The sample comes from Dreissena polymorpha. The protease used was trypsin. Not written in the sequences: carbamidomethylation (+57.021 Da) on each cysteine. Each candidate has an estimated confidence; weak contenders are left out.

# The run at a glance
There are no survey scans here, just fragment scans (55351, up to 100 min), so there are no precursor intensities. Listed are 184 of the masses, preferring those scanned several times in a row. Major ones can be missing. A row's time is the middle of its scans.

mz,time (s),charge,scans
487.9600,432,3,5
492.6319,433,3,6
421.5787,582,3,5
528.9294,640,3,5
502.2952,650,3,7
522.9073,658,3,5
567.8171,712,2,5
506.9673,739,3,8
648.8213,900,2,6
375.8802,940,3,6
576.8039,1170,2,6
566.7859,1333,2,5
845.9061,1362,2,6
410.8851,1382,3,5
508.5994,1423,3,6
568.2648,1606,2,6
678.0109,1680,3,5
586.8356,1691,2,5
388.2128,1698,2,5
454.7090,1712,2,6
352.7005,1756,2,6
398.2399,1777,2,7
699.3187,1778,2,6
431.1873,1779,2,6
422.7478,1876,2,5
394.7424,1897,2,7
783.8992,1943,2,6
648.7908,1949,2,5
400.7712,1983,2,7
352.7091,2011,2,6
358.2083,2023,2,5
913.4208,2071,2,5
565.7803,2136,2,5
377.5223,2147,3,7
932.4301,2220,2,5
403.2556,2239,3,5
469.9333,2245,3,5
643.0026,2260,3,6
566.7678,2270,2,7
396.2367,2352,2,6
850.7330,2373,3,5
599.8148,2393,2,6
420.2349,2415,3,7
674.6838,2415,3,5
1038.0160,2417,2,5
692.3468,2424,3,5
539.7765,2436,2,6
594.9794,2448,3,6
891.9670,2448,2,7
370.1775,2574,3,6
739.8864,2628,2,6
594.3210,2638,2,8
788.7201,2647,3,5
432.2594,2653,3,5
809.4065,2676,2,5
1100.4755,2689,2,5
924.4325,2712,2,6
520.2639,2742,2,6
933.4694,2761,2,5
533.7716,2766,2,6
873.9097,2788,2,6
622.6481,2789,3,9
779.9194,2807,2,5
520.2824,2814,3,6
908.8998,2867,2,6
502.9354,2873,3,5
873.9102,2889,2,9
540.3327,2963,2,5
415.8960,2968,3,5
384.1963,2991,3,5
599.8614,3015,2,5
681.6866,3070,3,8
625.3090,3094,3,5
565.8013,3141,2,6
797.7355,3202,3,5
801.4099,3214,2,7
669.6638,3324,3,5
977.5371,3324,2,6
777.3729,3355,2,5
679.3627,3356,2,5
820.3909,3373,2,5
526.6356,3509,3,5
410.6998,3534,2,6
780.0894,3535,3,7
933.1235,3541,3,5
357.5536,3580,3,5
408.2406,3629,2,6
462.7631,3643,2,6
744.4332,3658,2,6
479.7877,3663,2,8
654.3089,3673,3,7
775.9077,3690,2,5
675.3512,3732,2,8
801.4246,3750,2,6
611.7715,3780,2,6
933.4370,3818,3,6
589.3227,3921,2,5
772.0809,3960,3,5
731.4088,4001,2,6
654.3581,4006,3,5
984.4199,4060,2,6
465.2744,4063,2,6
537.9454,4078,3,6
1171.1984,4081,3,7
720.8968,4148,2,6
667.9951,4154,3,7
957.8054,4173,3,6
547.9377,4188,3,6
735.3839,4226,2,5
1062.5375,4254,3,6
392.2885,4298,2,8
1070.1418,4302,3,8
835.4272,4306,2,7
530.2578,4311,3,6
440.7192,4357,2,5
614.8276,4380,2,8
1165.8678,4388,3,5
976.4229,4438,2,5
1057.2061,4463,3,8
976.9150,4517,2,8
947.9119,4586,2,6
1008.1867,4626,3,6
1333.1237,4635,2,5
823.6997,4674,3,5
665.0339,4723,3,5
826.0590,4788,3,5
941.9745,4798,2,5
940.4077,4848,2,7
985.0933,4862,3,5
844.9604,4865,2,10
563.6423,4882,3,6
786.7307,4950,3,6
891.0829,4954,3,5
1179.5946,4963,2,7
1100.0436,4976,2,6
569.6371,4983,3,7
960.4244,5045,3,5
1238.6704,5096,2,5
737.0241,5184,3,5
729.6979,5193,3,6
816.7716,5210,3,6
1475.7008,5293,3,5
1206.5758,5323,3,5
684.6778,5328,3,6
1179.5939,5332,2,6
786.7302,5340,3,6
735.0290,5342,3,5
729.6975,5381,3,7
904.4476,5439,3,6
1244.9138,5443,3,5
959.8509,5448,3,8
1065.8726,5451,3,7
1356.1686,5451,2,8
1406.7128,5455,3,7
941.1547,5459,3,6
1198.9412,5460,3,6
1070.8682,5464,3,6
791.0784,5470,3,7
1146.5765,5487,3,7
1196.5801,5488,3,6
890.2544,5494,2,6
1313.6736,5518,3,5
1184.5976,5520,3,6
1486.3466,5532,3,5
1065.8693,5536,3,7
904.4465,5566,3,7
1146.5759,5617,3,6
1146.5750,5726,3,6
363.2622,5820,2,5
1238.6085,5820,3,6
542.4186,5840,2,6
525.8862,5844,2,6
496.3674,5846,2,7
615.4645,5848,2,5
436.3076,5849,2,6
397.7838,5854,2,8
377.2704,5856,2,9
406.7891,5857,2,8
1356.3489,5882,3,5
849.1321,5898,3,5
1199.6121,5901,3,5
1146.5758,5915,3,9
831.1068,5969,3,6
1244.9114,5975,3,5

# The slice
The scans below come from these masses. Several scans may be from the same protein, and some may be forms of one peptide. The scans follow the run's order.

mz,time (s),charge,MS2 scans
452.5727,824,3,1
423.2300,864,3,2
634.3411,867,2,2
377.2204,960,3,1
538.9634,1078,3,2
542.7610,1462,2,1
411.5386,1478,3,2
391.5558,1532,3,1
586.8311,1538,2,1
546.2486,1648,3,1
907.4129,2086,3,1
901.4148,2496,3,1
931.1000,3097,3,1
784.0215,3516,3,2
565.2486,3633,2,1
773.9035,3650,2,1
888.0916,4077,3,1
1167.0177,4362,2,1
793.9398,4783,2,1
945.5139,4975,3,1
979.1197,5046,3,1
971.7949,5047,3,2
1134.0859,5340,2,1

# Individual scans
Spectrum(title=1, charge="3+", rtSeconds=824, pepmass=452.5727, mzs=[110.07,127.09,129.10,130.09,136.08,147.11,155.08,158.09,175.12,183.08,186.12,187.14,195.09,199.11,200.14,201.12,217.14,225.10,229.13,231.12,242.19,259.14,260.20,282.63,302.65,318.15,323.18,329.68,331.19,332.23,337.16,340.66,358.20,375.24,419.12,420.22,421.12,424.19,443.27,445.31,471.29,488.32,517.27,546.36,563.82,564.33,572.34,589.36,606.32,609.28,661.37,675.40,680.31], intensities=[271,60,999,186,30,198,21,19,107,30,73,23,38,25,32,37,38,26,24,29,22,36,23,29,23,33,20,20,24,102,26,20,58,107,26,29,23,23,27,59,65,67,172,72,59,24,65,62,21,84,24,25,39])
Ranking:
- AQHSANASTLGK[+43.0058]K | fairly high, 90%
What each peak is: 147.11: y1, 375.24: y3, 488.32: y4, 589.36: y5, 337.16: b3, 424.19: b4, 609.28: b6, 680.31: b7, 340.66: b7++, 129.10: y1-H2O, 130.09: y1-NH3, 358.20: y3-NH3, 471.29: y4-NH3, 572.34: y5-NH3, 183.08: b2-NH3, 110.07: imm. H

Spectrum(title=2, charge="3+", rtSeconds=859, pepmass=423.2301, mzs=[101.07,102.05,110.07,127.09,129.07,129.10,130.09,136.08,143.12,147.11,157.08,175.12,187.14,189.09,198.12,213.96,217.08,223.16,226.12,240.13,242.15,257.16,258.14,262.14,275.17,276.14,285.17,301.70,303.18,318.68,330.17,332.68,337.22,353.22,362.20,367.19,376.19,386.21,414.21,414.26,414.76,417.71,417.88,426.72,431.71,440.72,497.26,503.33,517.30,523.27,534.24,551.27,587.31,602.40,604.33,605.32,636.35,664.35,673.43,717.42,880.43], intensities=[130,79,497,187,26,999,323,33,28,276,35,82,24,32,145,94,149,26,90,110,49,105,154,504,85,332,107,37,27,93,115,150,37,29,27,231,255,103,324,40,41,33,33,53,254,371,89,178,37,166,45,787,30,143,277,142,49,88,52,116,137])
Ranking:
- RQEHISELQK | high, 99%
What each peak is: 147.11: y1, 275.17: y2, 517.30: y4, 604.33: y5, 717.42: y6, 285.17: b2, 414.21: b3, 551.27: b4, 276.14: b4++, 664.35: b5, 332.68: b5++, 376.19: b6++, 880.43: b7, 440.72: b7++, 497.26: b8++, 129.10: y1-H2O, 130.09: y1-NH3, 257.16: y2-H2O, 258.14: y2-NH3, 587.31: y5-NH3, 534.24: b4-NH3, 367.19: b6-H2O++, 431.71: b7-H2O++, 386.21: a3, 523.27: a4, 189.09: SE-CO internal, 217.08: SE internal, 242.15: LQ internal, 330.17: ISE internal, 101.07: imm. Q, 102.05: imm. E, 110.07: imm. H

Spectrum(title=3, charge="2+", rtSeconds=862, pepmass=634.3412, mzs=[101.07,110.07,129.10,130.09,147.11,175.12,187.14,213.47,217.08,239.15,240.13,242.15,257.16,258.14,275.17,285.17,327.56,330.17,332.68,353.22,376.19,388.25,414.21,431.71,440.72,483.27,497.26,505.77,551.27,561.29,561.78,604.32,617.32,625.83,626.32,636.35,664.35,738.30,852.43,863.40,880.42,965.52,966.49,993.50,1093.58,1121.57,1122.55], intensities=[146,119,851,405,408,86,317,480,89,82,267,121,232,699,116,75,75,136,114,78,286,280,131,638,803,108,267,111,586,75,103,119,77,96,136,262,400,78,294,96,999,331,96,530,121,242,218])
Same neutral mass as scan 2, in a different charge state and at about the same time. Shared peaks include scan 2's b5++, b6++, b7, b7++, b8++, y1, y2 and y5.
Ranking:
- RQEHISELQK | high, 99%
What each peak is: 147.11: y1, 275.17: y2, 388.25: y3, 604.32: y5, 285.17: b2, 414.21: b3, 551.27: b4, 664.35: b5, 332.68: b5++, 376.19: b6++, 880.42: b7, 440.72: b7++, 993.50: b8, 497.26: b8++, 1121.57: b9, 561.29: b9++, 129.10: y1-H2O, 130.09: y1-NH3, 257.16: y2-H2O, 258.14: y2-NH3, 966.49: y8-NH3, 863.40: b7-NH3, 431.71: b7-H2O++, 636.35: a5, 852.43: a7, 965.52: a8, 625.83: precursor-NH3++, 217.08: SE internal, 242.15: LQ internal, 330.17: ISE internal, 101.07: imm. Q, 110.07: imm. H, 561.78: b9++ M+1, 626.32: precursor-NH3++ M+1

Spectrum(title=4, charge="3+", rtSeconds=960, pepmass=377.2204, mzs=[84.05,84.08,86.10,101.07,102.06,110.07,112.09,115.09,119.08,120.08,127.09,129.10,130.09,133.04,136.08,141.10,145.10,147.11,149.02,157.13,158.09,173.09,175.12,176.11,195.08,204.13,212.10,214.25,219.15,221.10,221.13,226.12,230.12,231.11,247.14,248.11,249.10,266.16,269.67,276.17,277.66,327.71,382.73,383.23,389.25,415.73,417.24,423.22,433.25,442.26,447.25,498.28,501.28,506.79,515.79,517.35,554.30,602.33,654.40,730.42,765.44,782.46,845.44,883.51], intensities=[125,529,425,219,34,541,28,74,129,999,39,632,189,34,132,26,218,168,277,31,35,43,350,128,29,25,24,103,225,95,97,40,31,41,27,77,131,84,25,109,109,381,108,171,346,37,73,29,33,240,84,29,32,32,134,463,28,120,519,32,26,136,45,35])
Ranking:
- VFTQHKLTR | high, 99%
What each peak is: 175.12: y1, 276.17: y2, 389.25: y3, 517.35: y4, 654.40: y5, 327.71: y5++, 782.46: y6, 883.51: y7, 442.26: y7++, 515.79: y8++, 247.14: b2, 158.09: y1-NH3, 765.44: y6-NH3, 382.73: y6-H2O++, 383.23: y6-NH3++, 433.25: y7-H2O++, 219.15: a2, 212.10: TQ-H2O internal, 230.12: TQ internal, 266.16: HK internal, 84.05: imm. Q-NH3, 84.08: imm. K-NH3, 86.10: imm. L/I, 101.07: imm. Q, 110.07: imm. H, 112.09: imm. R-NH3, 120.08: imm. F

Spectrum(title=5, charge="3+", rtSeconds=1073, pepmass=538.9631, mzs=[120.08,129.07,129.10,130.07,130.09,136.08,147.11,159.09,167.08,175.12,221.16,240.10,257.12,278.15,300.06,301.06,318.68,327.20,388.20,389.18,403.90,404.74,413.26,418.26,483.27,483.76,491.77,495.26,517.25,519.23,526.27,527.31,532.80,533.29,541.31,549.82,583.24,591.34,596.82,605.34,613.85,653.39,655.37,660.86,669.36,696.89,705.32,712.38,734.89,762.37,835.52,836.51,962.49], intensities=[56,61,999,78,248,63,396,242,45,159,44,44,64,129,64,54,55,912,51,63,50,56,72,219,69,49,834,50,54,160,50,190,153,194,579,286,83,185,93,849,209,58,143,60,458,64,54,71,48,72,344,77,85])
Ranking:
- RRKPDSIEVQQMK | high, 99%
What each peak is: 147.11: y1, 278.15: y2, 762.37: y6, 962.49: y8, 221.16: b3++, 653.39: b5, 327.20: b5++, 491.77: b8++, 541.31: b9++, 605.34: b10++, 669.36: b11++, 734.89: b12++, 129.10: y1-H2O, 130.09: y1-NH3, 388.20: y3-H2O, 389.18: y3-NH3, 517.25: y4-NH3, 318.68: b5-NH3++, 483.27: b8-NH3++, 532.80: b9-NH3++, 596.82: b10-NH3++, 660.86: b11-NH3++, 533.29: precursor-NH3+++, 257.12: QQ internal

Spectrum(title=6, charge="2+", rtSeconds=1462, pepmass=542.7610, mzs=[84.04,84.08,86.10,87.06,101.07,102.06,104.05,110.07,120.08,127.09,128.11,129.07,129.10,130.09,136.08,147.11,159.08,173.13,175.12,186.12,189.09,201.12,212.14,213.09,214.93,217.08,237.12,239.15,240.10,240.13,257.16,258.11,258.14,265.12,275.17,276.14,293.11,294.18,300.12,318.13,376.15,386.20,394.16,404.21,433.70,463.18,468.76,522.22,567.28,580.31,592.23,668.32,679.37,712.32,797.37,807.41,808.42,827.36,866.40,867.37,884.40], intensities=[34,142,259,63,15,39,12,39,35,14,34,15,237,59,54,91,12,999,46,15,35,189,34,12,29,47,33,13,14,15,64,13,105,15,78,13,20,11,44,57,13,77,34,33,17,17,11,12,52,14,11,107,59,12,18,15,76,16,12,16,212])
Ranking:
- SLSETYEQK | high, 99%
What each peak is: 147.11: y1, 275.17: y2, 404.21: y3, 567.28: y4, 668.32: y5, 797.37: y6, 884.40: y7, 201.12: b2, 129.10: y1-H2O, 130.09: y1-NH3, 257.16: y2-H2O, 258.14: y2-NH3, 386.20: y3-H2O, 866.40: y7-H2O, 867.37: y7-NH3, 433.70: y7-H2O++, 173.13: a2, 189.09: SE-CO internal, 217.08: SE internal, 237.12: TY-CO internal, 265.12: TY internal, 293.11: YE internal, 300.12: SET-H2O internal, 318.13: SET internal, 376.15: ETY-H2O internal, 394.16: ETY internal, 522.22: TYEQ internal, 84.04: imm. E-H2O, 84.08: imm. K-NH3, 86.10: imm. L/I, 101.07: imm. Q, 102.06: imm. E, 136.08: imm. Y

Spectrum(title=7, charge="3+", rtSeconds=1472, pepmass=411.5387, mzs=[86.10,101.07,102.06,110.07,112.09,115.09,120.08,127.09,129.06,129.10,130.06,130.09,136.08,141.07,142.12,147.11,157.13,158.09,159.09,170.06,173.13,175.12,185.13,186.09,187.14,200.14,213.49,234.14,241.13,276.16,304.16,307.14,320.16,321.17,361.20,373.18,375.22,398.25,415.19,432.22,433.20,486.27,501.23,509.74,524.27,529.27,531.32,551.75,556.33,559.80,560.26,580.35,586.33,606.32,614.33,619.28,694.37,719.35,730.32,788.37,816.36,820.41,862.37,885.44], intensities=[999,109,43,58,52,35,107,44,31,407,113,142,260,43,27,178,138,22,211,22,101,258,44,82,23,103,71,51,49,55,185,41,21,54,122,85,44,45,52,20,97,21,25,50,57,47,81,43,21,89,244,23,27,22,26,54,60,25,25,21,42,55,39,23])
Ranking:
- LTRDQWEER | high, 99%
What each peak is: 175.12: y1, 304.16: y2, 433.20: y3, 619.28: y4, 862.37: y6, 509.74: y7++, 560.26: y8++, 486.27: b4, 614.33: b5, 158.09: y1-NH3, 415.19: y3-H2O, 730.32: y5-NH3, 551.75: y8-NH3++, 187.14: a2, 586.33: a5, 373.18: TRD internal, 86.10: imm. L/I, 101.07: imm. Q, 102.06: imm. E, 112.09: imm. R-NH3, 159.09: imm. W

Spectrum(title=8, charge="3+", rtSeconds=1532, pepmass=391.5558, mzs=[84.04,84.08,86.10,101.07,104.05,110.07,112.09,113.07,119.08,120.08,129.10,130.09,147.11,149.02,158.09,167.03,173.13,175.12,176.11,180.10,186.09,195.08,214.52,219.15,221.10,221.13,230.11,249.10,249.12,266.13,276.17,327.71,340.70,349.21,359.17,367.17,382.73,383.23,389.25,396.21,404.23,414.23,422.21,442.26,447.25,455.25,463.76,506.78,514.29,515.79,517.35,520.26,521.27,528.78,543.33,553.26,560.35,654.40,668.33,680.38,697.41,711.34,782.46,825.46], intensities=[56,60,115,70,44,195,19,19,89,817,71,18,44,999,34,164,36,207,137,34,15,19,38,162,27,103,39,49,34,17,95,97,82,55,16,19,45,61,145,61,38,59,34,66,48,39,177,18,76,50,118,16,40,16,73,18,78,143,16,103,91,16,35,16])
Relative to scan 4, the neutral mass is about 43.01 Da heavier. Shared peaks include scan 4's y1, y2 and y3. Moved by the same mass, divided by the ion's charge: that scan's y4 to 560.35, y5 to 697.41, y5++ to 349.21, y6 to 825.46, y7++ to 463.76.
Ranking:
- VFTQHK[+43.0058]LTR | low, 55%
- [+43.0058]-VFTQHKLTR | very low, 35%
What each peak is (first sequence): 175.12: y1, 276.17: y2, 389.25: y3, 560.35: y4, 697.41: y5, 349.21: y5++, 825.46: y6, 463.76: y7++, 158.09: y1-NH3, 543.33: y4-NH3, 680.38: y5-NH3, 340.70: y5-NH3++, 404.23: y6-H2O++, 455.25: y7-NH3++, 528.78: y8-NH3++, 219.15: a2, 221.13: FT-CO internal, 230.11: TQ internal, 249.12: FT internal, 266.13: QH internal, 367.17: TQH internal, 84.04: imm. Q-NH3, 86.10: imm. L/I, 101.07: imm. Q, 110.07: imm. H, 112.09: imm. R-NH3, 120.08: imm. F

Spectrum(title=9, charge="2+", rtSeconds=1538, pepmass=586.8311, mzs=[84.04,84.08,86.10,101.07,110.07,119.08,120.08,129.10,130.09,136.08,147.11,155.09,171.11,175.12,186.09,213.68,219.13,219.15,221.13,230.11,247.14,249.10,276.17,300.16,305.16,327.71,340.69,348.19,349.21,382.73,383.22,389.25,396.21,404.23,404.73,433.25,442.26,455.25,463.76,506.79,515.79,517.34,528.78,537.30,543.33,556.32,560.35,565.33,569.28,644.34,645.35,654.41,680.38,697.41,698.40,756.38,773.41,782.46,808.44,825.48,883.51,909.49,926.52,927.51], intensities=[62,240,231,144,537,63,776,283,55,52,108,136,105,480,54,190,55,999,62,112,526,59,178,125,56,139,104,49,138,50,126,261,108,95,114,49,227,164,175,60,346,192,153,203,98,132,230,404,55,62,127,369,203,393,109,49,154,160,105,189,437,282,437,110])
Relative to scan 4, this peptide measures about 43.01 Da heavier. Shared peaks include that scan's b2, y1, y2 and y3. Shifted by that mass, divided by the ion's charge: scan 4's y4 to 560.35, y5 to 697.41, y5++ to 349.21, y7 to 926.52, y7++ to 463.76.
Ranking:
- VFTQHK[+43.0058]LTR | fairly high, 90%
What each peak is: 175.12: y1, 276.17: y2, 389.25: y3, 560.35: y4, 697.41: y5, 349.21: y5++, 926.52: y7, 463.76: y7++, 537.30: y8++, 247.14: b2, 348.19: b3, 543.33: y4-NH3, 680.38: y5-NH3, 340.69: y5-NH3++, 808.44: y6-NH3, 404.23: y6-H2O++, 404.73: y6-NH3++, 909.49: y7-NH3, 455.25: y7-NH3++, 528.78: y8-NH3++, 219.15: a2, 230.11: TQ internal, 84.04: imm. Q-NH3, 86.10: imm. L/I, 101.07: imm. Q, 110.07: imm. H, 120.08: imm. F

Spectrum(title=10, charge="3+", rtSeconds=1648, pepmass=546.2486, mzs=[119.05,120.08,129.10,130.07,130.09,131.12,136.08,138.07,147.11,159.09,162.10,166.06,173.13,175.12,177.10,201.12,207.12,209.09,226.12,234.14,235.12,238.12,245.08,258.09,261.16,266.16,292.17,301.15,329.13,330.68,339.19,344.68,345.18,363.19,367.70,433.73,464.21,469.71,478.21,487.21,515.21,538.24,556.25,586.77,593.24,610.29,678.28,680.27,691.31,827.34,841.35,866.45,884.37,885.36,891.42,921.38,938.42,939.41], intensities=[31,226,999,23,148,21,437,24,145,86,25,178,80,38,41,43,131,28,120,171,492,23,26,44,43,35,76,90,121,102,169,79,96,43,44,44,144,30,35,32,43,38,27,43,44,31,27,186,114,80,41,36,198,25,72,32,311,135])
Ranking:
- HKLENMGFSDDESK | high, 99%
What each peak is: 147.11: y1, 234.14: y2, 363.19: y3, 478.21: y4, 593.24: y5, 680.27: y6, 827.34: y7, 884.37: y8, 266.16: b2, 129.10: y1-H2O, 130.09: y1-NH3, 345.18: y3-H2O, 120.08: imm. F

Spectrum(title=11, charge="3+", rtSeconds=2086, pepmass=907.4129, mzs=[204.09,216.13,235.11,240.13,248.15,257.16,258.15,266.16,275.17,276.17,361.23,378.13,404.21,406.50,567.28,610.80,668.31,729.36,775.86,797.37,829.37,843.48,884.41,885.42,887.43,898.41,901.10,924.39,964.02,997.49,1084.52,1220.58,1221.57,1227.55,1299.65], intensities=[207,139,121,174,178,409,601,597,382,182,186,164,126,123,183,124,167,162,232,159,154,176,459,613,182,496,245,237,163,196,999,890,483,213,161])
Ranking:
- HKLENM[+15.9949]GFSDDESKSLSETYEQK isolated at M+2 | fairly high, 85%
What each peak is: 275.17: y2, 404.21: y3, 567.28: y4, 668.31: y5, 797.37: y6, 884.41: y7, 997.49: y8, 1084.52: y9, 1299.65: y11, 266.16: b2, 257.16: y2-H2O, 258.15: y2-NH3, 248.15: b2-H2O, 361.23: b3-H2O, 885.42: precursor-CH4SO+++, 216.13: SK internal, 235.11: FS internal

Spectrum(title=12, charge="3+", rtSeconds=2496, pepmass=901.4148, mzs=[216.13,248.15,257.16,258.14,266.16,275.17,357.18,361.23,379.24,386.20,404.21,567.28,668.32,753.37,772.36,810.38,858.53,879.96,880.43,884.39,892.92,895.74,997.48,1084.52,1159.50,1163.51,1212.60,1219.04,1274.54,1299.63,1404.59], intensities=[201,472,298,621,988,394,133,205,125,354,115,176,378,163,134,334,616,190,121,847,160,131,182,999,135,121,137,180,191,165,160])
Compared with scan 10, the neutral mass is about 1065.50 Da heavier. Shared peaks include that scan's b2. Shifted by that mass: scan 10's y1 to 1212.60 (y10 here), y2 to 1299.63 (y11 here).
Ranking:
- HKLENMGFSDDESKSLSETYEQK | high, 99%
What each peak is: 275.17: y2, 404.21: y3, 567.28: y4, 668.32: y5, 884.39: y7, 997.48: y8, 1084.52: y9, 1212.60: y10, 1299.63: y11, 772.36: y13++, 1219.04: y21++, 266.16: b2, 379.24: b3, 753.37: b6, 810.38: b7, 1159.50: b10, 1274.54: b11, 257.16: y2-H2O, 258.14: y2-NH3, 386.20: y3-H2O, 248.15: b2-H2O, 361.23: b3-H2O, 895.74: precursor-NH3+++, 216.13: SK internal, 357.18: LEN internal

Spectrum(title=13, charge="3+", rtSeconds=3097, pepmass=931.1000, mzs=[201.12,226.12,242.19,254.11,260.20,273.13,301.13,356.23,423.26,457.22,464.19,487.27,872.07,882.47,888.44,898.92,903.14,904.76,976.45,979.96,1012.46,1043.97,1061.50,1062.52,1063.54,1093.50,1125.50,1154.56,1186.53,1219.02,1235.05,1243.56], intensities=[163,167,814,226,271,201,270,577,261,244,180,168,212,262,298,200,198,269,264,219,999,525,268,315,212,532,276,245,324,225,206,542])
Ranking:
- IKNWYAEHTSM[+15.9949]LREDAM[+15.9949]MEYLK | low, 40%
- IKNWYAEHTSM[+15.9949]LREDAMM[+15.9949]EYLK | very low, 30%
- IKNWYAEHTSMLREDAM[+15.9949]M[+15.9949]EYLK | very low, 20%
What each peak is (first sequence): 260.20: y2, 423.26: y3, 1043.97: y17++, 1125.50: y18++, 242.19: b2, 356.23: b3, 888.44: b14++, 1093.50: y18-CH4SO++, 464.19: NWY internal

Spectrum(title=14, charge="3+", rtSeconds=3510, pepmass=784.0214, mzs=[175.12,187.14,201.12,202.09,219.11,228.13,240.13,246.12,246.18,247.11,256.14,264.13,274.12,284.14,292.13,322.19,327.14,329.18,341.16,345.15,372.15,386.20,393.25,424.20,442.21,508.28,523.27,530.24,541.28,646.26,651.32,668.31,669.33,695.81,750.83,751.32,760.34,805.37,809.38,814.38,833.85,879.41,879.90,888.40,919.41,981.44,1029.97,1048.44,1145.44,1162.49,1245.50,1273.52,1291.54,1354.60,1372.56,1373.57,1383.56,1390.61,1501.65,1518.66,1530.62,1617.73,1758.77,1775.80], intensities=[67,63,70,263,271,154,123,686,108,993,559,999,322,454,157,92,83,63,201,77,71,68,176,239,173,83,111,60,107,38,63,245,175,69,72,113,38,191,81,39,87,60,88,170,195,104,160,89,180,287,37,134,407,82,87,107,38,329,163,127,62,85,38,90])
Ranking:
- QYPWGTVQVENENHCDFVK | high, 99%
What each peak is: 246.18: y2, 393.25: y3, 508.28: y4, 668.31: y5, 805.37: y6, 919.41: y7, 1048.44: y8, 1162.49: y9, 1291.54: y10, 646.26: y10++, 1390.61: y11, 695.81: y11++, 1518.66: y12, 1617.73: y13, 809.38: y13++, 1775.80: y15, 888.40: y15++, 981.44: y16++, 1029.97: y17++, 292.13: b2, 1273.52: y10-H2O, 1373.57: y11-NH3, 1501.65: y12-NH3, 750.83: y12-H2O++, 751.32: y12-NH3++, 1758.77: y15-NH3, 879.41: y15-H2O++, 879.90: y15-NH3++, 274.12: b2-H2O, 372.15: b3-NH3, 814.38: b7-H2O, 264.13: a2, 201.12: TV internal, 228.13: VQ internal, 256.14: PW-CO internal, 284.14: PW internal, 327.14: WGT-H2O internal, 329.18: TVQ internal, 341.16: PWG internal, 345.15: WGT internal, 386.20: GTVQ internal, 442.21: PWGT internal, 541.28: PWGTV internal, 669.33: PWGTVQ internal

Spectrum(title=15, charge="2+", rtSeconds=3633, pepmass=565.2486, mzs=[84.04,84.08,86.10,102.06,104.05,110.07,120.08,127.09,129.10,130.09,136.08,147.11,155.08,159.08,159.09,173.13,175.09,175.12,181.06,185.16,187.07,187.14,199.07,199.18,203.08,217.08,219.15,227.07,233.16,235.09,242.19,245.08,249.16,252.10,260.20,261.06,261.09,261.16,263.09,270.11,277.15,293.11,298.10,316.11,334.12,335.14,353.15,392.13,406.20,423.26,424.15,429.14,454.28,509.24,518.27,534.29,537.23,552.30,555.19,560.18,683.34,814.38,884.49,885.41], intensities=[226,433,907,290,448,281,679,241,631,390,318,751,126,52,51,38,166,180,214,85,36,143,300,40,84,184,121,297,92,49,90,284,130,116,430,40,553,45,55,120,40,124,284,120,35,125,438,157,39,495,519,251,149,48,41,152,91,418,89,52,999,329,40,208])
Ranking:
- EDAMMEYLK | high, 99%
What each peak is: 147.11: y1, 260.20: y2, 423.26: y3, 552.30: y4, 683.34: y5, 814.38: y6, 885.41: y7, 245.08: b2, 316.11: b3, 129.10: y1-H2O, 130.09: y1-NH3, 242.19: y2-H2O, 534.29: y4-H2O, 227.07: b2-H2O, 298.10: b3-H2O, 429.14: b4-H2O, 560.18: b5-H2O, 102.06: a1, 217.08: a2, 159.08: DA-CO internal, 175.09: AM-CO internal, 187.07: DA internal, 203.08: AM internal, 235.09: MM-CO internal, 249.16: YL-CO internal, 261.09: ME internal, 263.09: MM internal, 277.15: YL internal, 293.11: EY internal, 334.12: AMM internal, 392.13: MME internal, 406.20: EYL internal, 424.15: MEY internal, 537.23: MEYL internal, 84.04: imm. E-H2O, 84.08: imm. K-NH3, 86.10: imm. L/I, 104.05: imm. M, 136.08: imm. Y

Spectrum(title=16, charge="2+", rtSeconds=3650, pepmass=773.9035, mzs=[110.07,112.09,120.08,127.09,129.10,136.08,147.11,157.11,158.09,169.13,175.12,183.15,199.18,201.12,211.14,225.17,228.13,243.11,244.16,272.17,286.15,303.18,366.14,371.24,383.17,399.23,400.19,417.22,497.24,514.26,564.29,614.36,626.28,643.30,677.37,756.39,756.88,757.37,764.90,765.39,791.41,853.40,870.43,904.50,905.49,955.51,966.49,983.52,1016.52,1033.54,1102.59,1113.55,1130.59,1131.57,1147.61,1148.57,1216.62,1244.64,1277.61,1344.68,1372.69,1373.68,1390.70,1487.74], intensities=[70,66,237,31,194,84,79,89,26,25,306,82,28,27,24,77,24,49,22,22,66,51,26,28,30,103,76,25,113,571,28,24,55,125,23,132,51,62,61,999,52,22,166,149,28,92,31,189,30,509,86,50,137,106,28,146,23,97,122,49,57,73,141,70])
Ranking:
- RLEDEINLFNQR | high, 99%
What each peak is: 175.12: y1, 303.18: y2, 417.22: y3, 564.29: y4, 677.37: y5, 791.41: y6, 904.50: y7, 1033.54: y8, 1148.57: y9, 1277.61: y10, 1390.70: y11, 399.23: b3, 514.26: b4, 643.30: b5, 756.39: b6, 870.43: b7, 983.52: b8, 1130.59: b9, 1244.64: b10, 1372.69: b11, 157.11: y1-H2O, 158.09: y1-NH3, 286.15: y2-NH3, 400.19: y3-NH3, 1016.52: y8-NH3, 1373.68: y11-NH3, 497.24: b4-NH3, 626.28: b5-NH3, 853.40: b7-NH3, 966.49: b8-NH3, 1113.55: b9-NH3, 371.24: a3, 1102.59: a9, 764.90: precursor-H2O++, 765.39: precursor-NH3++, 228.13: IN internal, 243.11: NQ internal, 112.09: imm. R-NH3, 120.08: imm. F

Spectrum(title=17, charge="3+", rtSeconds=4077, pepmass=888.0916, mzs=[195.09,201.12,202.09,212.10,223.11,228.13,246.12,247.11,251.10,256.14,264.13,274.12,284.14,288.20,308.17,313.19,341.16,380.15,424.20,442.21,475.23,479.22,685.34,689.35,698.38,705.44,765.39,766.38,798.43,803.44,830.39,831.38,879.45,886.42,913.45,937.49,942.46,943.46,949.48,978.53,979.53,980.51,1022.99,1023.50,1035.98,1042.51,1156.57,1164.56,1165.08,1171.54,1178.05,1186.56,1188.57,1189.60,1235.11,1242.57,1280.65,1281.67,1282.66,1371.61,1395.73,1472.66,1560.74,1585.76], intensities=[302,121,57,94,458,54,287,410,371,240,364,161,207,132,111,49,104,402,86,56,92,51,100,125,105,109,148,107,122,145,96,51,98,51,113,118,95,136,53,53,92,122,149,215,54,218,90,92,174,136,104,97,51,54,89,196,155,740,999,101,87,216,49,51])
Ranking: not identified

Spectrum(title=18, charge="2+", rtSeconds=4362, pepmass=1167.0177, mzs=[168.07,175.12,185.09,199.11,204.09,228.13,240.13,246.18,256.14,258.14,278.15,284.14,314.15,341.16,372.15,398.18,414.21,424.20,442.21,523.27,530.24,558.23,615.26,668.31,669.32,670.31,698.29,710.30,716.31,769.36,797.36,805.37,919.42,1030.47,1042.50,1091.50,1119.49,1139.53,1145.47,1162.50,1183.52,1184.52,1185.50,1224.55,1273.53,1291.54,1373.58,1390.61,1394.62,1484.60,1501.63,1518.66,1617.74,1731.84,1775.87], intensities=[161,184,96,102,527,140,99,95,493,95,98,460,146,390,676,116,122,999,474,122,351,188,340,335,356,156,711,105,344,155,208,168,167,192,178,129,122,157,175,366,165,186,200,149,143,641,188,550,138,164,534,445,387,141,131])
Relative to scan 14, this peptide measures about 17.02 Da lighter. The peaks in common include scan 14's y5, y6, y7, y9, y10, y11, y12 and y13.
Ranking:
- [-17.0265]-QYPWGTVQVENENHCDFVK | high, 99%
What each peak is: 246.18: y2, 668.31: y5, 805.37: y6, 919.42: y7, 1162.50: y9, 1291.54: y10, 1390.61: y11, 1518.66: y12, 1617.74: y13, 372.15: b3, 558.23: b4, 615.26: b5, 716.31: b6, 1042.50: b9, 1145.47: y9-NH3, 1273.53: y10-H2O, 1373.58: y11-NH3, 1501.63: y12-NH3, 698.29: b6-H2O, 797.36: b7-H2O, 530.24: a4, 228.13: VQ internal, 256.14: PW-CO internal, 284.14: PW internal, 341.16: PWG internal, 442.21: PWGT internal

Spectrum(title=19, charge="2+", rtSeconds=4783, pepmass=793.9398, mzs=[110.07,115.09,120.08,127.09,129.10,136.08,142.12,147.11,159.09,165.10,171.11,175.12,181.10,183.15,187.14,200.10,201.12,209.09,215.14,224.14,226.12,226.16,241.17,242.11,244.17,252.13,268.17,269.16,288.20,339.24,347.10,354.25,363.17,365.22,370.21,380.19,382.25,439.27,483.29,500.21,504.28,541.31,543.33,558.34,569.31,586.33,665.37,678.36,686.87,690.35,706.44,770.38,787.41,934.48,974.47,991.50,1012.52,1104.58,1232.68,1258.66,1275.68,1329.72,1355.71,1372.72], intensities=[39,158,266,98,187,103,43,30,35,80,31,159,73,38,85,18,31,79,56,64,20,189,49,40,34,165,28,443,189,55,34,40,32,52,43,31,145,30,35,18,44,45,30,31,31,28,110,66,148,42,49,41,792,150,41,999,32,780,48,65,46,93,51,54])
Ranking:
- LTPK[+43.0058]IGFPWSEIR | fairly high, 90%
What each peak is: 175.12: y1, 288.20: y2, 504.28: y4, 690.35: y5, 787.41: y6, 934.48: y7, 991.50: y8, 1104.58: y9, 1275.68: y10, 1372.72: y11, 686.87: y11++, 215.14: b2, 483.29: b4, 770.38: y6-NH3, 974.47: y8-NH3, 1258.66: y10-NH3, 1355.71: y11-NH3, 678.36: y11-NH3++, 187.14: a2, 171.11: IG internal, 241.17: PK[+43.0058]-CO internal, 269.16: PK[+43.0058] internal, 370.21: TPK[+43.0058] internal, 382.25: PK[+43.0058]I internal, 439.27: PK[+43.0058]IG internal, 500.21: PWSE internal, 586.33: PK[+43.0058]IGF internal, 120.08: imm. F, 159.09: imm. W

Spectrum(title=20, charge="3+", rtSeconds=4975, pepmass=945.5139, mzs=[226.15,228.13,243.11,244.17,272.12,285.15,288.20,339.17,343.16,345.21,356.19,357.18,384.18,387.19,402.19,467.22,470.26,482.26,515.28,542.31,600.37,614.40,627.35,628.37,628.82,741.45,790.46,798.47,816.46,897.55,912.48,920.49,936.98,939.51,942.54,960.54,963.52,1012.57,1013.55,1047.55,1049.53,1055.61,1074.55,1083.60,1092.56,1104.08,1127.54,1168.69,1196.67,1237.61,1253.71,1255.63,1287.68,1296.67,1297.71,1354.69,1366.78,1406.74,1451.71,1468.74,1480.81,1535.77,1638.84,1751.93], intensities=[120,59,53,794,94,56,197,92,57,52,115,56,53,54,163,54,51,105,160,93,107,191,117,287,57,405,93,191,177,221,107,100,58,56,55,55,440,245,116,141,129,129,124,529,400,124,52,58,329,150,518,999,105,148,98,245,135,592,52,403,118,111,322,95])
Ranking:
- KGTDLLLGVDALGLNVYEFSDRLTPK | high, 99%
What each peak is: 244.17: y2, 345.21: y3, 614.40: y5, 816.46: y7, 963.52: y8, 482.26: y8++, 1092.56: y9, 1255.63: y10, 1354.69: y11, 1468.74: y12, 1638.84: y14, 1751.93: y15, 1047.55: y19++, 1104.08: y20++, 402.19: b4, 515.28: b5, 628.37: b6, 741.45: b7, 798.47: b8, 897.55: b9, 1012.57: b10, 1083.60: b11, 542.31: b11++, 1196.67: b12, 1253.71: b13, 627.35: b13++, 1366.78: b14, 1480.81: b15, 790.46: b16++, 226.15: y2-H2O, 1074.55: y9-H2O, 1237.61: y10-H2O, 1451.71: y12-NH3, 384.18: b4-H2O, 1287.68: b24-NH3++, 600.37: a6, 1055.61: a11, 1168.69: a12, 939.51: precursor-H2O+++, 228.13: LN internal, 272.12: GVD internal, 285.15: GLN internal, 343.16: GVDA internal, 357.18: DALG internal, 387.19: GTDL internal

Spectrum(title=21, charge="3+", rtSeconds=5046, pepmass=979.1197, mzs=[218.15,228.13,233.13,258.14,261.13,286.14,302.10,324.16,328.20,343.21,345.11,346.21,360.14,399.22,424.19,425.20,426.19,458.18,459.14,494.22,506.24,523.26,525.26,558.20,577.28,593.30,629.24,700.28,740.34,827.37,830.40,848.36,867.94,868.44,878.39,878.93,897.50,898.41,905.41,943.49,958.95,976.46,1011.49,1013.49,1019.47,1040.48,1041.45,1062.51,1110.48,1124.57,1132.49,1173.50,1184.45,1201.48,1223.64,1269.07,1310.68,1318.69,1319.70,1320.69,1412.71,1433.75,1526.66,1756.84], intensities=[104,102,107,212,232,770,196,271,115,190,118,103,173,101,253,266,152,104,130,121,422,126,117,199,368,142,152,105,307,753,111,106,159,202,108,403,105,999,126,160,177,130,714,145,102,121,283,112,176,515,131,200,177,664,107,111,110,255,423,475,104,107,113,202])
Ranking:
- DGILNDDIYCPPETSVLLASYACQAK with a sodium ion in place of a proton (+21.982 Da) (unlocalised) | fairly high, 90%
What each peak is: 218.15: y2, 346.21: y3, 506.24: y4, 577.28: y5, 740.34: y6, 827.37: y7, 898.41: y8, 1011.49: y9, 1124.57: y10, 1223.64: y11, 1310.68: y12, 830.40: y15++, 1756.84: y16, 878.93: y16++, 958.95: y17++, 1040.48: y18++, 1269.07: y22++, 286.14: b3, 399.22: b4, 1019.47: b9, 328.20: y3-H2O, 258.14: a3, 228.13: LN internal, 345.11: NDD internal, 360.14: ACQ internal, 458.18: LNDD internal

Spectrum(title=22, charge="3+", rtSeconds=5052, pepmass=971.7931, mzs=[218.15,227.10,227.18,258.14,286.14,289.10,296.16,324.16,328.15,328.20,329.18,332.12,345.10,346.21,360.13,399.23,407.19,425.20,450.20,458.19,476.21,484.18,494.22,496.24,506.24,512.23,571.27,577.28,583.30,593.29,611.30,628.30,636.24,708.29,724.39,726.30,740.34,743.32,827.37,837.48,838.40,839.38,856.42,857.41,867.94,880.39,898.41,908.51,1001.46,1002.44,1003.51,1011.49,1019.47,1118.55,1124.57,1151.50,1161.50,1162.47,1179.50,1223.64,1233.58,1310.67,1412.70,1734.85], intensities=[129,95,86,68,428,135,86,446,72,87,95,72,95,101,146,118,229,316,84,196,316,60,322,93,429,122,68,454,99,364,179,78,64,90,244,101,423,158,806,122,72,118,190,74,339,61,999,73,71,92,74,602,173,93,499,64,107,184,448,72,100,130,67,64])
Against scan 21, the neutral mass is about 21.98 Da lighter. The peaks in common include that scan's y5, y6, y7, y8, y9, y10, y11 and y12. Moved by the same mass, divided by the ion's charge: that scan's y16 to 1734.85, y16++ to 867.94.
Ranking:
- DGILNDDIYCPPETSVLLASYACQAK | high, 99%
What each peak is: 218.15: y2, 346.21: y3, 506.24: y4, 577.28: y5, 740.34: y6, 827.37: y7, 898.41: y8, 1011.49: y9, 1124.57: y10, 1223.64: y11, 1310.67: y12, 1734.85: y16, 867.94: y16++, 286.14: b3, 399.23: b4, 628.30: b6, 743.32: b7, 1019.47: b9, 1179.50: b10, 328.20: y3-H2O, 329.18: y3-NH3, 880.39: y8-H2O, 496.24: b5-NH3, 726.30: b7-NH3, 838.40: b8-H2O, 839.38: b8-NH3, 1001.46: b9-H2O, 1002.44: b9-NH3, 1161.50: b10-H2O, 1162.47: b10-NH3, 258.14: a3, 1151.50: a10, 227.10: PE internal, 227.18: IL internal, 289.10: CQ internal, 324.16: PPE internal, 328.15: PET internal, 345.10: NDD internal, 360.13: ACQ internal, 425.20: PPET internal, 458.19: LNDD internal, 484.18: CPPE internal, 512.23: PPETS internal

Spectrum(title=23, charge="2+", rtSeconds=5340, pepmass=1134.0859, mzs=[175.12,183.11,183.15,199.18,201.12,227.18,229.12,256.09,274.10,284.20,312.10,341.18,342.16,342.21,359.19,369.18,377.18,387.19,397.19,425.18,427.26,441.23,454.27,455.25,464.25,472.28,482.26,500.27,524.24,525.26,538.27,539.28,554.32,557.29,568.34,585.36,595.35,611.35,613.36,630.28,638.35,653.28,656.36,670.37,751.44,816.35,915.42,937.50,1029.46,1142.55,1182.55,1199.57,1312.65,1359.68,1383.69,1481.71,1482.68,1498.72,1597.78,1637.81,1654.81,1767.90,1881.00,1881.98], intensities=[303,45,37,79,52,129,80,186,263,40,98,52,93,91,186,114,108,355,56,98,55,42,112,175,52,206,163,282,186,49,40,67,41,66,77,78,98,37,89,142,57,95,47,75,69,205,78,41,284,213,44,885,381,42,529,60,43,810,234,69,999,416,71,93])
Ranking:
- GTDLLLGVDALGLNVYEFSDR | high, 99%
What each peak is: 175.12: y1, 377.18: y3, 524.24: y4, 653.28: y5, 816.35: y6, 915.42: y7, 1029.46: y8, 1142.55: y9, 1199.57: y10, 1312.65: y11, 1383.69: y12, 1498.72: y13, 1597.78: y14, 1654.81: y15, 1767.90: y16, 274.10: b3, 387.19: b4, 500.27: b5, 613.36: b6, 670.37: b7, 1182.55: y10-NH3, 1481.71: y13-NH3, 256.09: b3-H2O, 369.18: b4-H2O, 482.26: b5-H2O, 595.35: b6-H2O, 751.44: b8-H2O, 937.50: b10-H2O, 359.19: a4, 472.28: a5, 585.36: a6, 199.18: LL-CO internal, 201.12: DL-CO internal, 227.18: LL internal, 229.12: DL internal, 284.20: LLG internal

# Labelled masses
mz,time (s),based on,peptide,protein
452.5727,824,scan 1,AQHSANASTLGK[+43.0058]K,Septin (A0A9D4IMX2)
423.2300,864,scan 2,RQEHISELQK,Septin (A0A9D4IMX2)
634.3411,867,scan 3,RQEHISELQK,Septin (A0A9D4IMX2)
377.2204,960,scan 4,VFTQHKLTR,FERM domain-containing protein (A0A9D4CQT9)
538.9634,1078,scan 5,RRKPDSIEVQQMK,FERM domain-containing protein (A0A9D4CQT9)
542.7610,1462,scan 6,SLSETYEQK,Septin (A0A9D4IMX2)
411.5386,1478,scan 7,LTRDQWEER,FERM domain-containing protein (A0A9D4CQT9)
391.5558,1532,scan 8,VFTQHK[+43.0058]LTR (site uncertain),FERM domain-containing protein (A0A9D4CQT9)
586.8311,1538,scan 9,VFTQHK[+43.0058]LTR,FERM domain-containing protein (A0A9D4CQT9)
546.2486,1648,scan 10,HKLENMGFSDDESK,Septin (A0A9D4IMX2)
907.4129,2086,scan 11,HKLENM[+15.9949]GFSDDESKSLSETYEQK isolated at M+2,Septin (A0A9D4IMX2)
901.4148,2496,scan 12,HKLENMGFSDDESKSLSETYEQK,Septin (A0A9D4IMX2)
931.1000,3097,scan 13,IKNWYAEHTSM[+15.9949]LREDAM[+15.9949]MEYLK (site uncertain),FERM domain-containing protein (A0A9D4CQT9)
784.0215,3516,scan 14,QYPWGTVQVENENHCDFVK,Septin (A0A9D4IMX2)
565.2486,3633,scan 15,EDAMMEYLK,FERM domain-containing protein (A0A9D4CQT9)
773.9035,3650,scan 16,RLEDEINLFNQR,Septin (A0A9D4IMX2)
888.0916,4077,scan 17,unlabelled,-
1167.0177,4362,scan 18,[-17.0265]-QYPWGTVQVENENHCDFVK,Septin (A0A9D4IMX2)
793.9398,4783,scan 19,LTPK[+43.0058]IGFPWSEIR,FERM domain-containing protein (A0A9D4CQT9)
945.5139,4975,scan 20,KGTDLLLGVDALGLNVYEFSDRLTPK,FERM domain-containing protein (A0A9D4CQT9)
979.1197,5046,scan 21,"DGILNDDIYCPPETSVLLASYACQAK, carrying a sodium ion in place of a proton (+21.982 Da) at an undetermined site",FERM domain-containing protein (A0A9D4CQT9)
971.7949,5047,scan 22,DGILNDDIYCPPETSVLLASYACQAK,FERM domain-containing protein (A0A9D4CQT9)
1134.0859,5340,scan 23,GTDLLLGVDALGLNVYEFSDR,FERM domain-containing protein (A0A9D4CQT9)

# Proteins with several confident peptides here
- Scans 1, 2, 3, 6, 10, 11, 12, 14, 16 and 18: 7 peptides of Septin (DPMN_159526, A0A9D4IMX2). These scans cover residues 277-295, 323-355, 406-417 and 419-431 of its 433 residues.
- Scans 4, 5, 7, 8, 9, 13, 15, 19, 20, 21, 22 and 23: 9 peptides of FERM domain-containing protein (DPMN_055454, A0A9D4CQT9). These scans cover residues 108-133, 157-193, 212-246 and 294-306 of its 566 residues.